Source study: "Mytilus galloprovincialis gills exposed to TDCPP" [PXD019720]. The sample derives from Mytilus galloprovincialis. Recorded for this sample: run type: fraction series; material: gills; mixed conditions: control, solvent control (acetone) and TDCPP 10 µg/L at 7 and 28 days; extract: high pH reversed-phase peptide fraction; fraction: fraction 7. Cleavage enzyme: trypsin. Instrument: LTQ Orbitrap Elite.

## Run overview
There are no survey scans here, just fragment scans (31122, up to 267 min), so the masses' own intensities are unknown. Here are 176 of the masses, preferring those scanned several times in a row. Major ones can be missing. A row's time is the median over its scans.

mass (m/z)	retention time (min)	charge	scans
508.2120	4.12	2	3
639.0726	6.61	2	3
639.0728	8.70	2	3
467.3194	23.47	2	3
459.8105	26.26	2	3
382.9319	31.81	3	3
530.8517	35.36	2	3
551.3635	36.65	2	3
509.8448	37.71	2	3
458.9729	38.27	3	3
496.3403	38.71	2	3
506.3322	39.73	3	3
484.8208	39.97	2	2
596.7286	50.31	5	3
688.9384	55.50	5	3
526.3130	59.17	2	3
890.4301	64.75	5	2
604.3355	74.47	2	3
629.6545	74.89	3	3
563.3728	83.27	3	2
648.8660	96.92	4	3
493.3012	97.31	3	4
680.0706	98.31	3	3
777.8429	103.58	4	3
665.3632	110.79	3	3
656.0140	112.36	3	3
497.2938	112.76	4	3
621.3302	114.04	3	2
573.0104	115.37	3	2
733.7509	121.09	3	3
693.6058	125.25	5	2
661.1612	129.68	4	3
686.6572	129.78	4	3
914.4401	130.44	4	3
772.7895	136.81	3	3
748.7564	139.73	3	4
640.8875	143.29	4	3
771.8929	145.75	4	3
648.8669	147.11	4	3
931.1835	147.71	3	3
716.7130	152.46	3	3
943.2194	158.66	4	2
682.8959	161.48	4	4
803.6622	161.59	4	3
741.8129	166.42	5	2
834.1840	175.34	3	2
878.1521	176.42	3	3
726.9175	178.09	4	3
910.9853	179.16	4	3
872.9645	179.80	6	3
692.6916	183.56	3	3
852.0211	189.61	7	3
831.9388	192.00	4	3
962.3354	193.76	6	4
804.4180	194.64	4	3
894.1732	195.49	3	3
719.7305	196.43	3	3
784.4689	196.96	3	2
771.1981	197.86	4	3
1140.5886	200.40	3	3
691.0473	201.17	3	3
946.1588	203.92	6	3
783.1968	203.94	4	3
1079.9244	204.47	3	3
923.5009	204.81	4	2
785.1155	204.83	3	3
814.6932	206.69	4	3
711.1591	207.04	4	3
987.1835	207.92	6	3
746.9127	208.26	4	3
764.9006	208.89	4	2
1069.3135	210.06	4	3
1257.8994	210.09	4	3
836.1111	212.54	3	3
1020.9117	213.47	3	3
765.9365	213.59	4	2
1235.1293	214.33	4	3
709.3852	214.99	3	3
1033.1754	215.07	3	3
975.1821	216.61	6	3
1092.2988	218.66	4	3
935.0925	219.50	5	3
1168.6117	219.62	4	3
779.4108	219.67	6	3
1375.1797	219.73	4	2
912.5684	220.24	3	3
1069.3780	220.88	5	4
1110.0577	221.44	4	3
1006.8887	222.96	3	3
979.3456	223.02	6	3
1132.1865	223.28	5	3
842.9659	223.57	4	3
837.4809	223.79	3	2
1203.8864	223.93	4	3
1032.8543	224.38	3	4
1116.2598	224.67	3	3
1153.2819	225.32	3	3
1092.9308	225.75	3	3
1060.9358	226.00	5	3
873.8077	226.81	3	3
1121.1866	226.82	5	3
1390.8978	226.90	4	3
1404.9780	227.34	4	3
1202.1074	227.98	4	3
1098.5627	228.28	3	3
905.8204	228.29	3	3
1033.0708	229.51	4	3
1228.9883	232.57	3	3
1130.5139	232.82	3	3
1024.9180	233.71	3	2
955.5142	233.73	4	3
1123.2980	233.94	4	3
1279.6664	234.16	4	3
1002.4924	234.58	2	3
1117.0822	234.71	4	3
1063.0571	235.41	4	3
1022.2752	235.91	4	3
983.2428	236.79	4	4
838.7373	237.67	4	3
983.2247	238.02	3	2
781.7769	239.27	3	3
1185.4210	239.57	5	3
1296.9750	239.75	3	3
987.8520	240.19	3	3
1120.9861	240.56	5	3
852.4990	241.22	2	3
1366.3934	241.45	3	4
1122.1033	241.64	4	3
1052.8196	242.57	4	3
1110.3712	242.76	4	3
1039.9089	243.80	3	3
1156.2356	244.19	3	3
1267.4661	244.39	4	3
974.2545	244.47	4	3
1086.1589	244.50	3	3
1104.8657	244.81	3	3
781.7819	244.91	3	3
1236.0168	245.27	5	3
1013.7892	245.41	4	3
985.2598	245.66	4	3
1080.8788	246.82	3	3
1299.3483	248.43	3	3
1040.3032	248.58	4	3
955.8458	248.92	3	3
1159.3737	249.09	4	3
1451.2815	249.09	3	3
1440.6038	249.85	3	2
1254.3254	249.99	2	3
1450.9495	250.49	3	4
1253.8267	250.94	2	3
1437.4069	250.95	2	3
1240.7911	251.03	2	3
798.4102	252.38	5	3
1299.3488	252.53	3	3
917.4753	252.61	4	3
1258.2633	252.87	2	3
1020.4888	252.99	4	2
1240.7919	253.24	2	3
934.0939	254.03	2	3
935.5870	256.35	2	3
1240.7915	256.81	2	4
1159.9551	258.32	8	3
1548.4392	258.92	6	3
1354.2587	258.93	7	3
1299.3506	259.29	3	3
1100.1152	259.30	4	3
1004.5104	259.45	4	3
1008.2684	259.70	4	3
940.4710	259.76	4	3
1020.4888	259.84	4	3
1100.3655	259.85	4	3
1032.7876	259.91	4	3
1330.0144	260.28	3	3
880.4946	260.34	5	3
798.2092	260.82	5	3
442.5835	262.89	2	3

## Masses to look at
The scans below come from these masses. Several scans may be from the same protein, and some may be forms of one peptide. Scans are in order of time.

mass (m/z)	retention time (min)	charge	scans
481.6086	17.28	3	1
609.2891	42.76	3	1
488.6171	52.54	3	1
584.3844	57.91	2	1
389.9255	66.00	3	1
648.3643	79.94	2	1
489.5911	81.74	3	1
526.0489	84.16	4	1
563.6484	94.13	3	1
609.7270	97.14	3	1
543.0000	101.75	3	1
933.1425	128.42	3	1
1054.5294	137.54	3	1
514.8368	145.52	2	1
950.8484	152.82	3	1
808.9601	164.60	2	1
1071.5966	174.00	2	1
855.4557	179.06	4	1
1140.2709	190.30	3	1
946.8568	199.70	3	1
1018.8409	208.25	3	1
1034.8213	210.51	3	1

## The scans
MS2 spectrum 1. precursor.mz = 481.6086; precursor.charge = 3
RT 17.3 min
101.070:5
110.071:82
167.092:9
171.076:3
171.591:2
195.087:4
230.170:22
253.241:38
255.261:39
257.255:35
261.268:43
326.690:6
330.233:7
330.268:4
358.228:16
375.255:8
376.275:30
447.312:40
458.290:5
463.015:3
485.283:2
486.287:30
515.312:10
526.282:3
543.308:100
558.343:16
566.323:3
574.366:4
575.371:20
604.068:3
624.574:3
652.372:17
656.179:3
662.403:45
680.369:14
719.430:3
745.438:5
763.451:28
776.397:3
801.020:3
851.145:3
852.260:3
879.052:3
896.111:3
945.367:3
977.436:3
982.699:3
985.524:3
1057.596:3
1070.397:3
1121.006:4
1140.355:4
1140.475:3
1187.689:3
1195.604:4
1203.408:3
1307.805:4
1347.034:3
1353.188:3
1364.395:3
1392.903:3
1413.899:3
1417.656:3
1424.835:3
Proposed peptides:
* [TMT6plex]-QQGHTSQAK[TMT6plex]	0.99
Protein: Protein transport protein Sec31A (MGAL_10B003759, A0A8B6DRZ8)
Ion assignments: 376.275 is y1, 447.312 is y2, 575.371 is y3, 662.403 is y4, 763.451 is y5, 358.228 is b1, 486.287 is b2, 543.308 is b3, 680.369 is b4, 558.343 is y3-NH3, 745.438 is y5-H2O, 526.282 is b3-NH3, 330.233 is a1, 458.290 is a2, 515.312 is a3, 652.372 is a4, 167.092 is int(GH-CO), 195.087 is int(GH), 101.070 is immonium Q, 110.071 is immonium H, 230.170 is whole tag

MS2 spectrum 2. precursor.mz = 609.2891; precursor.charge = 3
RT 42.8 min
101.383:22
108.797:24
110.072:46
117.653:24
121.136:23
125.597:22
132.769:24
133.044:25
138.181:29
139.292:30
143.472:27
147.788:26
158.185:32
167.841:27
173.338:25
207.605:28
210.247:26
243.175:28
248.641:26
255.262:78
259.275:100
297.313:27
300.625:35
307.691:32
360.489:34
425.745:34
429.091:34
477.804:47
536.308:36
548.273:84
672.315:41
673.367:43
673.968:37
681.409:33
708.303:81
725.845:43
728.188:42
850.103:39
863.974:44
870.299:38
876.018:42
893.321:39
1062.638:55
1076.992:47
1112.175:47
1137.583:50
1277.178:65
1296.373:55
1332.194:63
Proposed peptides:
* [TMT6plex]-C[Carbamidomethyl]SAC[Carbamidomethyl]PQGYHC[Carbamidomethyl]K[TMT6plex]	0.55
* something else	0.45
Protein: SCP domain-containing protein (MGAL_10B089594, A0A8B6ETA0), if the peptide is right
Ion assignments: 536.308 is y2, 673.367 is y3, 548.273 is b3, 708.303 is b4, 110.072 is immonium H, 133.044 is immonium C(cam)

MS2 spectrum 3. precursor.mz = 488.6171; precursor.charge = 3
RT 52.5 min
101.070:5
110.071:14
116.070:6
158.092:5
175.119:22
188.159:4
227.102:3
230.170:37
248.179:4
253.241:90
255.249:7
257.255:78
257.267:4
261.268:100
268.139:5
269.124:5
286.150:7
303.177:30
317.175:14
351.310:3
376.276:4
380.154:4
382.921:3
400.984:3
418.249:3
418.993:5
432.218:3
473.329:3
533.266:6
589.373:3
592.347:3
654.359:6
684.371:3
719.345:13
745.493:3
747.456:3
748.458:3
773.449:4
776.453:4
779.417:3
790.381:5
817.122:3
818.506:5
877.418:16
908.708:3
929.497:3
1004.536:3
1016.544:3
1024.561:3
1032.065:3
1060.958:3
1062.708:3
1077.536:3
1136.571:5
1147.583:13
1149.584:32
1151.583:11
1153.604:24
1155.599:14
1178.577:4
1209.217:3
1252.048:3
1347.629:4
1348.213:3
Proposed peptides:
* [TMT6plex]-K[TMT6plex]SAWTEQR	0.99
Protein: Nuclear protein MDM1 (MGAL_10B091164, A0A8B6FBF4)
Ion assignments: 175.119 is y1, 303.177 is y2, 432.218 is y3, 533.266 is y4, 719.345 is y5, 790.381 is y6, 877.418 is y7, 745.493 is b3, 158.092 is y1-NH3, 286.150 is y2-NH3, 101.070 is immonium Q, 230.170 is whole tag

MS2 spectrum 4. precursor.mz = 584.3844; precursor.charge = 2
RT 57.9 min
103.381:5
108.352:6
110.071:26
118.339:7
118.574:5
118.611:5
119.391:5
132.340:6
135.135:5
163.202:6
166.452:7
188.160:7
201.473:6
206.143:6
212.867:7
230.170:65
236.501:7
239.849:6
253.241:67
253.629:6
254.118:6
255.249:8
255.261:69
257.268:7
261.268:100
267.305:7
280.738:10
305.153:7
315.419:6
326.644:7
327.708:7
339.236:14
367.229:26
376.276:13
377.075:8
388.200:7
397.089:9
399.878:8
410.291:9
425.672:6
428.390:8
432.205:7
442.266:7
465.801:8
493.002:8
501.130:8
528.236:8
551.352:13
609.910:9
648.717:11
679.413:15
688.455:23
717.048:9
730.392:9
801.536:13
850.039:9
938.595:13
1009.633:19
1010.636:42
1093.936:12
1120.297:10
Proposed peptides:
* [TMT6plex]-HIALAGK[TMT6plex]	0.85
* something else	0.15
Protein: non-specific serine/threonine protein kinase (MGAL_10B014120, A0A8B6FHR9)
Ion assignments: 376.276 is y1, 688.455 is y5, 801.536 is y6, 367.229 is b1, 551.352 is b3, 339.236 is a1, 110.071 is immonium H, 230.170 is whole tag

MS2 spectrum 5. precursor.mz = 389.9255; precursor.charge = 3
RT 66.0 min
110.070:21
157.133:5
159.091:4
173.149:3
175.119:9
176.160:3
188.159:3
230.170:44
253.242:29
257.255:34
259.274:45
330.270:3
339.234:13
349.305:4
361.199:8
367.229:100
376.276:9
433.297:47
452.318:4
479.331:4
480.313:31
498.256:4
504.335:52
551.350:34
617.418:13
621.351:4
Same neutral mass as scan 4, at another charge, but 8 min later. Recurring here: that scan's b1, b3 and y1.
Proposed peptides:
* [TMT6plex]-HIALAGK[TMT6plex]	0.99
Protein: non-specific serine/threonine protein kinase (MGAL_10B014120, A0A8B6FHR9)
Ion assignments: 376.276 is y1, 433.297 is y2, 504.335 is y3, 617.418 is y4, 367.229 is b1, 480.313 is b2, 551.350 is b3, 339.234 is a1, 452.318 is a2, 110.070 is immonium H, 230.170 is whole tag

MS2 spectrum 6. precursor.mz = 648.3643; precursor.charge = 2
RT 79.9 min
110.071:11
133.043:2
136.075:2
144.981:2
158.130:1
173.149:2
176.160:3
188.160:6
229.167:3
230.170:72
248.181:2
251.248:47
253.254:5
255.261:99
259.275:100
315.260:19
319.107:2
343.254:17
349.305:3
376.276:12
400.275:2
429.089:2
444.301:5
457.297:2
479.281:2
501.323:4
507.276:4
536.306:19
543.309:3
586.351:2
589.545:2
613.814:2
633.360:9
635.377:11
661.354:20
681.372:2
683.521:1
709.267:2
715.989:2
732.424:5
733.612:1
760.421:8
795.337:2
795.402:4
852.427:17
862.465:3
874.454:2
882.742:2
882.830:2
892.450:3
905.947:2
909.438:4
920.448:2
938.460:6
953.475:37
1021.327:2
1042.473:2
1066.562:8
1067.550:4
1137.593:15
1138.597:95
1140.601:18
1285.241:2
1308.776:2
Proposed peptides:
* [TMT6plex]-ITGC[Carbamidomethyl]VC[Carbamidomethyl]K[TMT6plex]	0.99
Protein: Uncharacterized protein (MGAL_10B037663, A0A8B6GGK0)
Ion assignments: 376.276 is y1, 536.306 is y2, 635.377 is y3, 795.402 is y4, 852.427 is y5, 953.475 is y6, 343.254 is b1, 444.301 is b2, 501.323 is b3, 661.354 is b4, 760.421 is b5, 920.448 is b6, 315.260 is a1, 633.360 is a4, 732.424 is a5, 319.107 is int(TGC[Carbamidomethyl]), 133.043 is immonium C(cam), 230.170 is whole tag

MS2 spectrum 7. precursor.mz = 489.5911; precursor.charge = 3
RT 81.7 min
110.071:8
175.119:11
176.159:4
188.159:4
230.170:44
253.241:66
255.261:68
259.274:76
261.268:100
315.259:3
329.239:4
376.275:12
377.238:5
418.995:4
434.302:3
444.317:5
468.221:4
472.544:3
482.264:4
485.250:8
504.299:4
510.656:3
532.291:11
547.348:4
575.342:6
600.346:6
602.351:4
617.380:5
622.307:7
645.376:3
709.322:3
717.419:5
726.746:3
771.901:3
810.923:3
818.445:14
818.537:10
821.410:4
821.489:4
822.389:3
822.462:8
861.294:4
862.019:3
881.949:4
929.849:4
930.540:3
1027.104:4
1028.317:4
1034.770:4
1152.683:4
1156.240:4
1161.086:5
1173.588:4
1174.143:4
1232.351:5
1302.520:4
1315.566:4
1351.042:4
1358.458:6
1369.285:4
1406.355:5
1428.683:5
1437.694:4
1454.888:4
Proposed peptides:
* [TMT6plex]-STNLAEHYFR	0.90
Protein: EF-hand domain-containing protein (MGAL_10B081051, A0A8B6GHX8)
Ion assignments: 175.119 is y1, 485.250 is y3, 622.307 is y4, 822.389 is y6, 532.291 is b3, 645.376 is b4, 468.221 is y3-NH3, 504.299 is a3, 617.380 is a4, 110.071 is immonium H, 230.170 is whole tag

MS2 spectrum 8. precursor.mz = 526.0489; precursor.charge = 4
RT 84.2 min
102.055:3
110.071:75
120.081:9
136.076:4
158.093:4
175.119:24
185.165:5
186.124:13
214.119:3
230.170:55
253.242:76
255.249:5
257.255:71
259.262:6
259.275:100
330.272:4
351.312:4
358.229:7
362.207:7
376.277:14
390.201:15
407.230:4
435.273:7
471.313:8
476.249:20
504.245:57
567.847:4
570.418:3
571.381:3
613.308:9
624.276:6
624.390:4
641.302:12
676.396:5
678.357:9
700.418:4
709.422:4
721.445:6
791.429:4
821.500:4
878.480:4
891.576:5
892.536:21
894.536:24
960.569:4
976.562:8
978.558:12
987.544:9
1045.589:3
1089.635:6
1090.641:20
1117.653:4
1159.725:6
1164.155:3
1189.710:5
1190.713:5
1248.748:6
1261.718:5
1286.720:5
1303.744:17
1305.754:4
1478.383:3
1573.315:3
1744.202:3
Proposed peptides:
* [TMT6plex]-C[Carbamidomethyl]NHNVIVK[TMT6plex]NEFLR	0.99
Protein: SCP domain-containing protein (MGAL_10B089594, A0A8B6ETA0)
Ion assignments: 175.119 is y1, 435.273 is y3, 678.357 is y5, 567.847 is y7^2+, 624.390 is y8^2+, 390.201 is b1, 504.245 is b2, 641.302 is b3, 158.093 is y1-NH3, 1117.653 is y7-NH3, 624.276 is b3-NH3, 362.207 is a1, 476.249 is a2, 613.308 is a3, 570.418 is int(IVK[TMT6plex]), 571.381 is int(VK[TMT6plex]N), 700.418 is int(VK[TMT6plex]NE), 102.055 is immonium E, 110.071 is immonium H, 120.081 is immonium F, 230.170 is whole tag

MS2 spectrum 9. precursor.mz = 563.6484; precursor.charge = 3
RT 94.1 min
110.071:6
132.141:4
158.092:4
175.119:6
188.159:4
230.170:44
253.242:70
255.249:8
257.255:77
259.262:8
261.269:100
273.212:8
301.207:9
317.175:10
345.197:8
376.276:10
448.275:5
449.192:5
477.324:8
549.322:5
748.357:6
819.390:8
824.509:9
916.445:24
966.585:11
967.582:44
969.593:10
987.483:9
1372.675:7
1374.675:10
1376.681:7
Proposed peptides:
* [TMT6plex]-DK[TMT6plex]APAWLGC[Carbamidomethyl]GR	0.90
Protein: Matrix metalloproteinase-14 (Membrane-inserted) (MGAL_10B067316, A0A8B6FQS1)
Ion assignments: 175.119 is y1, 449.192 is y4, 748.357 is y6, 819.390 is y7, 916.445 is y8, 987.483 is y9, 345.197 is b1, 158.092 is y1-NH3, 230.170 is whole tag

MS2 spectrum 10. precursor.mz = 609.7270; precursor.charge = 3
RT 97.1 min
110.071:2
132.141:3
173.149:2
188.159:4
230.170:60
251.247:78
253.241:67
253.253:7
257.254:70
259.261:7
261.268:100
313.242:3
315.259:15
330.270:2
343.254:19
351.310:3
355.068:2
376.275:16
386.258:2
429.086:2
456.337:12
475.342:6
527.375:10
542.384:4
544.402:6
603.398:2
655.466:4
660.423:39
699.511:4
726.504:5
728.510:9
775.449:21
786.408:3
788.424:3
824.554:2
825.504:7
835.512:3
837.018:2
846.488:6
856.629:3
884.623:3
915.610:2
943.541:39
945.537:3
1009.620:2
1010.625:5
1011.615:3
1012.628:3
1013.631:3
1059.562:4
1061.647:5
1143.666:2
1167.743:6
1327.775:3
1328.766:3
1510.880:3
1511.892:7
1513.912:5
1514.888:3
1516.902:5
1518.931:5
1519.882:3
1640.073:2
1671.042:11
Proposed peptides:
* [TMT6plex]-ILAK[TMT6plex]PAN[Deamidated]GQVK[TMT6plex]	0.99
Protein: SH3 domain-containing protein (MGAL_10B074270, A0A8B6F175)
Ion assignments: 376.275 is y1, 475.342 is y2, 603.398 is y3, 660.423 is y4, 775.449 is y5, 846.488 is y6, 943.541 is y7, 343.254 is b1, 456.337 is b2, 527.375 is b3, 884.623 is b4, 1167.743 is b7, 315.259 is a1, 542.384 is int(LAK[TMT6plex]), 230.170 is whole tag

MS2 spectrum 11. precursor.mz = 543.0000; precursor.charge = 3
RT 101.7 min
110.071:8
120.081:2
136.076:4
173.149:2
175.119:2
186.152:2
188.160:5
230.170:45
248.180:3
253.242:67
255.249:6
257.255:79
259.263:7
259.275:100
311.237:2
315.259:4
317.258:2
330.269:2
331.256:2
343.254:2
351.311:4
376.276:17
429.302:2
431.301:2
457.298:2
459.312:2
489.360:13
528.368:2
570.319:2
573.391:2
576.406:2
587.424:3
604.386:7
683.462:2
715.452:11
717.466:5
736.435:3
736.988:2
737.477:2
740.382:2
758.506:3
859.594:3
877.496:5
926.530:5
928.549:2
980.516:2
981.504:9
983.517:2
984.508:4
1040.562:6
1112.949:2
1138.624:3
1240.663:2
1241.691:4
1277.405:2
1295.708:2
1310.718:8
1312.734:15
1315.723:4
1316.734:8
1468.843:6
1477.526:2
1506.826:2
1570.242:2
Proposed peptides:
* [TMT6plex]-K[TMT6plex]YC[Carbamidomethyl]IDLK[TMT6plex]	0.90
Protein: Integrin alpha 6 (MGAL_10B046847, A0A8B6EP64)
Ion assignments: 376.276 is y1, 489.360 is y2, 604.386 is y3, 717.466 is y4, 877.496 is y5, 1040.562 is y6, 587.424 is b1, 1138.624 is b5, 136.076 is immonium Y, 230.170 is whole tag

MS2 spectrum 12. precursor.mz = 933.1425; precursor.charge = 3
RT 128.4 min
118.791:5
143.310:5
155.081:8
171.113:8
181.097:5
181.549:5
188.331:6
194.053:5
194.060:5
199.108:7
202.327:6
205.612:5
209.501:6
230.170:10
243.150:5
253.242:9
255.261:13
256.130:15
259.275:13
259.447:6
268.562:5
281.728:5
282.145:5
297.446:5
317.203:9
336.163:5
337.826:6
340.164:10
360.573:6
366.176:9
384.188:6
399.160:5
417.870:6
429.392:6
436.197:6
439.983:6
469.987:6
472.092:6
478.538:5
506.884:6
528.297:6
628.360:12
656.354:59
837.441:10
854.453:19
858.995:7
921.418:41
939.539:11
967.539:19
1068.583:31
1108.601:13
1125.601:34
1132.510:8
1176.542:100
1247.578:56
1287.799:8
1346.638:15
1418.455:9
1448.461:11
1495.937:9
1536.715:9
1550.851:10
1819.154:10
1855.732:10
Proposed peptides:
* [TMT6plex]-SPNQPTLTGPTQVAPGTPTTWTC[Carbamidomethyl]R	0.99
Protein: Blast:Synaptogenesis protein syg-2 (MGAL_10B094531, A0A8B6EGX5)
Ion assignments: 436.197 is y3, 921.418 is y7, 1176.542 is y10, 1247.578 is y11, 1346.638 is y12, 317.203 is b1, 528.297 is b3, 656.354 is b4, 854.453 is b6, 967.539 is b7, 1068.583 is b8, 1125.601 is b9, 628.360 is a4, 939.539 is a7, 155.081 is int(GP), 171.113 is int(VA), 181.097 is int(PT-H2O), 199.108 is int(PT), 256.130 is int(TGP), 384.188 is int(GPTQ), 230.170 is whole tag

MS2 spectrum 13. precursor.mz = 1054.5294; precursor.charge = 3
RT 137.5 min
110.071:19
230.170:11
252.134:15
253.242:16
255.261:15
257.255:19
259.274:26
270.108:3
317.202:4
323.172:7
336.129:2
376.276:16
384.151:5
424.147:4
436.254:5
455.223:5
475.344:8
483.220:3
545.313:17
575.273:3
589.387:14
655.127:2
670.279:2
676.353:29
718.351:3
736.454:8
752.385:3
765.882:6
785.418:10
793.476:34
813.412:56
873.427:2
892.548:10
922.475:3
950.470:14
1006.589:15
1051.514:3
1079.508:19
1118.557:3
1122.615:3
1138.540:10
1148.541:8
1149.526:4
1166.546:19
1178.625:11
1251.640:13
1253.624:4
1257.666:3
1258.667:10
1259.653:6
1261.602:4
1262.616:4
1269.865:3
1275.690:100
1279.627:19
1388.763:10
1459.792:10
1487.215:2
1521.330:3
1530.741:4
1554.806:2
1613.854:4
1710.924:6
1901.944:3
Proposed peptides: no reliable match

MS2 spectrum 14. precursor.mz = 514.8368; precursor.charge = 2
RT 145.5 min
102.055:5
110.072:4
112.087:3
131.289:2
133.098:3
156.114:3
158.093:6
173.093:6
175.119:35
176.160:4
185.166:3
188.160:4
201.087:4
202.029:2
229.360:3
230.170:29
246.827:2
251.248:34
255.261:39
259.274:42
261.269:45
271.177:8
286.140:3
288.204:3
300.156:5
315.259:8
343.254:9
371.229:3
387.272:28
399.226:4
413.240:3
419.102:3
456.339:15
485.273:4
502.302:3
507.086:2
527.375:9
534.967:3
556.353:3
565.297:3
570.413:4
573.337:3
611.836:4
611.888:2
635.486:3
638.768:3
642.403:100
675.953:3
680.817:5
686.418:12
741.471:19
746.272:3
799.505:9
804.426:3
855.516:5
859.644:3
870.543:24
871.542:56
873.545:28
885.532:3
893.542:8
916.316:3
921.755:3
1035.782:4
Proposed peptides:
* [TMT6plex]-LLADVLR	0.98
Protein: Cilia- and flagella-associated protein 53 (MGAL_10B045798, A0A8B6BL13)
Ion assignments: 175.119 is y1, 288.204 is y2, 387.272 is y3, 502.302 is y4, 573.337 is y5, 686.418 is y6, 343.254 is b1, 456.339 is b2, 527.375 is b3, 642.403 is b4, 741.471 is b5, 158.093 is y1-NH3, 271.177 is y2-NH3, 485.273 is y4-NH3, 315.259 is a1, 286.140 is int(ADV), 300.156 is int(LAD), 399.226 is int(LADV), 112.087 is immonium R-NH3, 230.170 is whole tag

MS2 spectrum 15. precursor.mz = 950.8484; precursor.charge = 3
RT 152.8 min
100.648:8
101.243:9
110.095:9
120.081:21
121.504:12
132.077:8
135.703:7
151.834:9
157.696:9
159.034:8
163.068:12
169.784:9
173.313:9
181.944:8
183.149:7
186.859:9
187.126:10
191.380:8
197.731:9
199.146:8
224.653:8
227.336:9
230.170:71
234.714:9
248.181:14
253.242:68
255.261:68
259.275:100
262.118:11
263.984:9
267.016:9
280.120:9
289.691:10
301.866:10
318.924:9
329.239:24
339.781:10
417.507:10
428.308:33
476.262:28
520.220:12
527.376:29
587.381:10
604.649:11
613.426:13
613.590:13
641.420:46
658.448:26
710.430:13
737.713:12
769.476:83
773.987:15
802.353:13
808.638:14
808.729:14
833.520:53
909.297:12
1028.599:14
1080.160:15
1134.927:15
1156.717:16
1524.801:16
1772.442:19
Proposed peptides:
* [TMT6plex]-VVVNQPISFNFQGQDDK[TMT6plex]PGFR	0.90
Protein: Uncharacterized protein (MGAL_10B037663, A0A8B6GGK0)
Ion assignments: 476.262 is y4, 833.520 is y5, 329.239 is b1, 428.308 is b2, 527.376 is b3, 641.420 is b4, 769.476 is b5, 613.426 is a4, 120.081 is immonium F, 230.170 is whole tag

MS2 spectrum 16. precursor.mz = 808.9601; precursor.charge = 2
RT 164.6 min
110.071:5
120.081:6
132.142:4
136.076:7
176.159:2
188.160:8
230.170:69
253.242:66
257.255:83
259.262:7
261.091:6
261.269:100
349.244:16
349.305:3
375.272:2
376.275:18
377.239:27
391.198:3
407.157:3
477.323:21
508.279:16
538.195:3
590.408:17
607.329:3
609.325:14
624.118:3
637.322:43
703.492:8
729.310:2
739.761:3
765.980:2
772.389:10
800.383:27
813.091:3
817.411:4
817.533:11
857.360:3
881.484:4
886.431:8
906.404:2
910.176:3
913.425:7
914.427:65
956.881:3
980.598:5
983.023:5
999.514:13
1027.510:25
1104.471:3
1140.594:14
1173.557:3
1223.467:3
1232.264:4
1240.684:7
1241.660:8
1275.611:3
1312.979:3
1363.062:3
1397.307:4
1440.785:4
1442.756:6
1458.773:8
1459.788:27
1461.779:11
Proposed peptides:
* [TMT6plex]-FMEYNILTK[TMT6plex]	0.99
Protein: Prefoldin subunit 3 (MGAL_10B048039, A0A8B6GC26)
Ion assignments: 376.275 is y1, 477.323 is y2, 590.408 is y3, 703.492 is y4, 817.533 is y5, 980.598 is y6, 1240.684 is y8, 377.239 is b1, 508.279 is b2, 637.322 is b3, 800.383 is b4, 914.427 is b5, 1027.510 is b6, 1140.594 is b7, 349.244 is a1, 609.325 is a3, 772.389 is a4, 886.431 is a5, 999.514 is a6, 261.091 is int(ME), 391.198 is int(YNI), 407.157 is int(EYN), 538.195 is int(MEYN), 120.081 is immonium F, 136.076 is immonium Y, 230.170 is whole tag

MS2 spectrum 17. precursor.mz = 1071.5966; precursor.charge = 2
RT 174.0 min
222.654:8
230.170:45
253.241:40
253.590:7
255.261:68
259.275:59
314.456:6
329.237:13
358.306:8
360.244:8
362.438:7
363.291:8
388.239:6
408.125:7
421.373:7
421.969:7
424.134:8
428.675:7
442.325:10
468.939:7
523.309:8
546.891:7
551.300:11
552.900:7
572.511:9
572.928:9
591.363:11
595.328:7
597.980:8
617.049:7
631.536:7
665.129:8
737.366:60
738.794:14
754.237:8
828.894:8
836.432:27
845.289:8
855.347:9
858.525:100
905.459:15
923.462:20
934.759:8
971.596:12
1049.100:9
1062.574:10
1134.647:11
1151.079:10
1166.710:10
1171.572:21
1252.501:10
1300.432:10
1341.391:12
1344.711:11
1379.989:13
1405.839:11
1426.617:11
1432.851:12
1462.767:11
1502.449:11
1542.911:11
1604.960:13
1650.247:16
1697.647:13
Proposed peptides:
* [TMT6plex]-GTYADVSFTLPGLSQK[TMT6plex]	0.99
Protein: Tyrosine-protein kinase ephrin type A/B receptor-like domain-containing protein (MGAL_10B092396B, A0A8B6CB28)
Ion assignments: 591.363 is y3, 858.525 is y6, 971.596 is y7, 1405.839 is y11, 388.239 is b2, 551.300 is b3, 737.366 is b5, 836.432 is b6, 923.462 is b7, 1171.572 is b9, 905.459 is b7-H2O, 360.244 is a2, 523.309 is a3, 1062.574 is precursor-H2O^2+, 230.170 is whole tag

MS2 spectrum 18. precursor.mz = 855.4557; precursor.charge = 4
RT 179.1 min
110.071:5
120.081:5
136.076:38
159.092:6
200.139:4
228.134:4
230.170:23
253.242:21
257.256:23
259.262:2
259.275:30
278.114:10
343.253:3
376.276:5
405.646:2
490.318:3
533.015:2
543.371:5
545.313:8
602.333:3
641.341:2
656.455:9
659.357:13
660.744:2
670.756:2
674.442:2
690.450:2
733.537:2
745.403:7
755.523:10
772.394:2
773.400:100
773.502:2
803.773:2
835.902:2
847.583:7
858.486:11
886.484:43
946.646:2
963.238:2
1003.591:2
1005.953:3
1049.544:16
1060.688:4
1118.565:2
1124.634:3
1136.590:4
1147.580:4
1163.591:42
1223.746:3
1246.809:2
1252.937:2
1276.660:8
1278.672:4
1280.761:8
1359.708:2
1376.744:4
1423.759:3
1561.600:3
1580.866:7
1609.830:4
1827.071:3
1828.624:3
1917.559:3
Proposed peptides:
* [TMT6plex]-ISN[Deamidated]GGNIYNIVYNWGNEGYNVNK[TMT6plex]K[TMT6plex]	0.98
Protein: SCP domain-containing protein (MGAL_10B089594, A0A8B6ETA0)
Ion assignments: 376.276 is y1, 733.537 is y2, 847.583 is y3, 946.646 is y4, 1060.688 is y5, 1223.746 is y6, 1280.761 is y7, 1580.866 is y10, 343.253 is b1, 545.313 is b3, 602.333 is b4, 659.357 is b5, 773.400 is b6, 886.484 is b7, 1049.544 is b8, 1163.591 is b9, 1276.660 is b10, 641.341 is b5-H2O, 745.403 is a6, 858.486 is a7, 200.139 is int(NI-CO), 228.134 is int(NI), 278.114 is int(YN), 136.076 is immonium Y, 159.092 is immonium W, 230.170 is whole tag

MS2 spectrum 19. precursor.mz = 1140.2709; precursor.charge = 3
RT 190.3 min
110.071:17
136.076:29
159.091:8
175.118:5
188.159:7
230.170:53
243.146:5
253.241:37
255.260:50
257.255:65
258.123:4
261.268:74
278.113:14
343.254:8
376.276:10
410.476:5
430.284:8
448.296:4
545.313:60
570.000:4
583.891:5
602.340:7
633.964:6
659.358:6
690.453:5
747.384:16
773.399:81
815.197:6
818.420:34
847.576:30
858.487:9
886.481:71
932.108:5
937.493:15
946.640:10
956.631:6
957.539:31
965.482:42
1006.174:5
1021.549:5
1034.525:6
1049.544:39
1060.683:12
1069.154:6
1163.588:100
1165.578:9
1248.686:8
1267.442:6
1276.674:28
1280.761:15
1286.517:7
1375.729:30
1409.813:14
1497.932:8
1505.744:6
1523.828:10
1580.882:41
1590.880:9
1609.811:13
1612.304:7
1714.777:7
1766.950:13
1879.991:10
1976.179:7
Same neutral mass as scan 18, in a different charge state, but 11 min later. The peaks in common include scan 18's b9, b10, y1, y3, y4, y5, y7 and y10.
Proposed peptides:
* [TMT6plex]-ISN[Deamidated]GGNIYNIVYNWGNEGYNVNK[TMT6plex]K[TMT6plex]	0.99
Protein: SCP domain-containing protein (MGAL_10B089594, A0A8B6ETA0)
Ion assignments: 376.276 is y1, 847.576 is y3, 946.640 is y4, 1060.683 is y5, 1280.761 is y7, 1409.813 is y8, 1580.882 is y10, 1766.950 is y11, 343.254 is b1, 430.284 is b2, 545.313 is b3, 602.340 is b4, 659.358 is b5, 773.399 is b6, 886.481 is b7, 1049.544 is b8, 1163.588 is b9, 1276.674 is b10, 1375.729 is b11, 858.487 is a7, 1021.549 is a8, 278.113 is int(YN), 136.076 is immonium Y, 159.091 is immonium W, 230.170 is whole tag

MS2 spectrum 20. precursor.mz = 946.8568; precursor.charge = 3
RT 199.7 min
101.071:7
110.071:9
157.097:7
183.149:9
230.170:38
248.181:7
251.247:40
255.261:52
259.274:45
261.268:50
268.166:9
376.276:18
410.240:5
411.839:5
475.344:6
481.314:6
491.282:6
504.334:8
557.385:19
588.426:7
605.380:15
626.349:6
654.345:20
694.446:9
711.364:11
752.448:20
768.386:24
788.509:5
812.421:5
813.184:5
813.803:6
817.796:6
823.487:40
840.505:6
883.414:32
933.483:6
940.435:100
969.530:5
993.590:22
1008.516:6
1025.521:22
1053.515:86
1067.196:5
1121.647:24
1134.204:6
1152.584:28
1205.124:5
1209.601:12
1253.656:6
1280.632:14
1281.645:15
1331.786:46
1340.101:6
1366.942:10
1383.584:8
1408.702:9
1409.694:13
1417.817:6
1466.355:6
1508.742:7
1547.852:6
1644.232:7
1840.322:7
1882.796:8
Proposed peptides:
* [TMT6plex]-NFYGGN[Deamidated]GIVGAQVPLGAGIAFTQK[TMT6plex]	0.99
Protein: Pyruvate dehydrogenase E1 component subunit alpha (MGAL_10B090288, A0A8B6BVX9)
Ion assignments: 376.276 is y1, 504.334 is y2, 605.380 is y3, 752.448 is y4, 823.487 is y5, 993.590 is y7, 1121.647 is y9, 1331.786 is y11, 491.282 is b2, 654.345 is b3, 711.364 is b4, 768.386 is b5, 883.414 is b6, 940.435 is b7, 1053.515 is b8, 1152.584 is b9, 1209.601 is b10, 1280.632 is b11, 1408.702 is b12, 626.349 is a3, 1025.521 is a8, 157.097 is int(VG), 268.166 is int(PLG), 101.071 is immonium Q, 230.170 is whole tag, 1281.645 is b11 isotope, 1409.694 is b12 isotope

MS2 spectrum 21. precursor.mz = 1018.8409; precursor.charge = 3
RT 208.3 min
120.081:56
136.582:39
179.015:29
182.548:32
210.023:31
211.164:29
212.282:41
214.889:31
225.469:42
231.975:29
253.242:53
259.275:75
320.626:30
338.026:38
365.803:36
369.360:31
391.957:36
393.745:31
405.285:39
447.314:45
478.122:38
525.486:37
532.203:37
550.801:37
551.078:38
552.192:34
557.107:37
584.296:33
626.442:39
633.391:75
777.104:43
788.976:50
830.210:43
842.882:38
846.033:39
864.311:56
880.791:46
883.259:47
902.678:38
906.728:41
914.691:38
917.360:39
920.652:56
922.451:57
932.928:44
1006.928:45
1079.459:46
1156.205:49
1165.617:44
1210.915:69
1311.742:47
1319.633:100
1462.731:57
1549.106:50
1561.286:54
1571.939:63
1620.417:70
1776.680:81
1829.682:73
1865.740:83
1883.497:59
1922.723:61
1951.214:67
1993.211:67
Proposed peptides: no peptide assigned

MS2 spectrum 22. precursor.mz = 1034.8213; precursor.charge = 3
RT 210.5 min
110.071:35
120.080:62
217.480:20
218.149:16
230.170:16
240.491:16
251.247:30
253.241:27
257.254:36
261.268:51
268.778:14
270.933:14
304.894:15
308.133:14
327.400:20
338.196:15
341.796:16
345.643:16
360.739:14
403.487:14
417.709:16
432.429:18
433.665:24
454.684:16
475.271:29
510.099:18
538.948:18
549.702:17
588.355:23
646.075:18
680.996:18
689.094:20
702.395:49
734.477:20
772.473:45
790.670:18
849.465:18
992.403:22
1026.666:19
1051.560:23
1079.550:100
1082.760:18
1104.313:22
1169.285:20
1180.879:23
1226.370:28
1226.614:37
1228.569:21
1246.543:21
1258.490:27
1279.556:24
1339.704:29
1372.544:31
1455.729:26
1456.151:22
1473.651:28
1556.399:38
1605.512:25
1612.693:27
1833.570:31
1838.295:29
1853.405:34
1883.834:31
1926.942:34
Proposed peptides:
* [TMT6plex]-SGTINFTEFLMFLNHEC[Carbamidomethyl]TSNPEER	0.90
Protein: EF-hand domain-containing protein (MGAL_10B081051, A0A8B6GHX8)
Ion assignments: 992.403 is y8, 1258.490 is y10, 1372.544 is y11, 475.271 is b3, 588.355 is b4, 702.395 is b5, 849.465 is b6, 1079.550 is b8, 1226.614 is b9, 1339.704 is b10, 1456.151 is b23-NH3^2+, 1051.560 is a8, 110.071 is immonium H, 120.080 is immonium F, 230.170 is whole tag

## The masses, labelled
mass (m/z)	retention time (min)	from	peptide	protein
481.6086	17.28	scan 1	[TMT6plex]-QQGHTSQAK[TMT6plex]	Protein transport protein Sec31A (A0A8B6DRZ8)
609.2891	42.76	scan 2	[TMT6plex]-C[Carbamidomethyl]SAC[Carbamidomethyl]PQGYHC[Carbamidomethyl]K[TMT6plex] (uncertain)	SCP domain-containing protein (A0A8B6ETA0), if the peptide is right
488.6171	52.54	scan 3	[TMT6plex]-K[TMT6plex]SAWTEQR	Nuclear protein MDM1 (A0A8B6FBF4)
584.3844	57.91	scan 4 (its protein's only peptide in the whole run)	[TMT6plex]-HIALAGK[TMT6plex]	non-specific serine/threonine protein kinase (A0A8B6FHR9) (rests on one peptide)
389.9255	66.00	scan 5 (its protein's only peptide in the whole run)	[TMT6plex]-HIALAGK[TMT6plex]	non-specific serine/threonine protein kinase (A0A8B6FHR9) (rests on one peptide)
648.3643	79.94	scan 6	[TMT6plex]-ITGC[Carbamidomethyl]VC[Carbamidomethyl]K[TMT6plex]	Uncharacterized protein (A0A8B6GGK0)
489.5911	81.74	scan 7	[TMT6plex]-STNLAEHYFR	EF-hand domain-containing protein (A0A8B6GHX8)
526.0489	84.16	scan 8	[TMT6plex]-C[Carbamidomethyl]NHNVIVK[TMT6plex]NEFLR	SCP domain-containing protein (A0A8B6ETA0)
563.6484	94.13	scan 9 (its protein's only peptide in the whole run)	[TMT6plex]-DK[TMT6plex]APAWLGC[Carbamidomethyl]GR	Matrix metalloproteinase-14 (Membrane-inserted) (A0A8B6FQS1) (rests on one peptide)
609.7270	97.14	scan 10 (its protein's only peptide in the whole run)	[TMT6plex]-ILAK[TMT6plex]PAN[Deamidated]GQVK[TMT6plex]	SH3 domain-containing protein (A0A8B6F175) (rests on one peptide)
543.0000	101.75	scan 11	[TMT6plex]-K[TMT6plex]YC[Carbamidomethyl]IDLK[TMT6plex]	Integrin alpha 6 (A0A8B6EP64)
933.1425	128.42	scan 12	[TMT6plex]-SPNQPTLTGPTQVAPGTPTTWTC[Carbamidomethyl]R	Blast:Synaptogenesis protein syg-2 (A0A8B6EGX5)
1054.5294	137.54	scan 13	unlabelled	-
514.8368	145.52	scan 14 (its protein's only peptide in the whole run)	[TMT6plex]-LLADVLR	Cilia- and flagella-associated protein 53 (A0A8B6BL13) (rests on one peptide)
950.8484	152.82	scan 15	[TMT6plex]-VVVNQPISFNFQGQDDK[TMT6plex]PGFR	Uncharacterized protein (A0A8B6GGK0)
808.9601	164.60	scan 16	[TMT6plex]-FMEYNILTK[TMT6plex]	Prefoldin subunit 3 (A0A8B6GC26)
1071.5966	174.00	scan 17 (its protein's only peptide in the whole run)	[TMT6plex]-GTYADVSFTLPGLSQK[TMT6plex]	Tyrosine-protein kinase ephrin type A/B receptor-like domain-containing protein (A0A8B6CB28) (rests on one peptide)
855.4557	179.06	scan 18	[TMT6plex]-ISN[Deamidated]GGNIYNIVYNWGNEGYNVNK[TMT6plex]K[TMT6plex]	SCP domain-containing protein (A0A8B6ETA0)
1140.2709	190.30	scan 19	[TMT6plex]-ISN[Deamidated]GGNIYNIVYNWGNEGYNVNK[TMT6plex]K[TMT6plex]	SCP domain-containing protein (A0A8B6ETA0)
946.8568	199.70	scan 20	[TMT6plex]-NFYGGN[Deamidated]GIVGAQVPLGAGIAFTQK[TMT6plex]	Pyruvate dehydrogenase E1 component subunit alpha (A0A8B6BVX9)
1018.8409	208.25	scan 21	unlabelled	-
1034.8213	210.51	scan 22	[TMT6plex]-SGTINFTEFLMFLNHEC[Carbamidomethyl]TSNPEER	EF-hand domain-containing protein (A0A8B6GHX8)

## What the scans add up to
- Scans 6 and 15: 2 peptides of Uncharacterized protein (MGAL_10B037663, A0A8B6GGK0). These scans cover residues 585-605 and 1205-1211 of its 2061 residues.
- Scans 7 and 22: 2 peptides of EF-hand domain-containing protein (MGAL_10B081051, A0A8B6GHX8). These scans cover residues 61-70 and 77-100 of its 190 residues.
- Scans 8, 18 and 19: 2 peptides of SCP domain-containing protein (MGAL_10B089594, A0A8B6ETA0). These scans cover residues 424-447 and 461-473 of its 494 residues. Scan 2 may belong here too.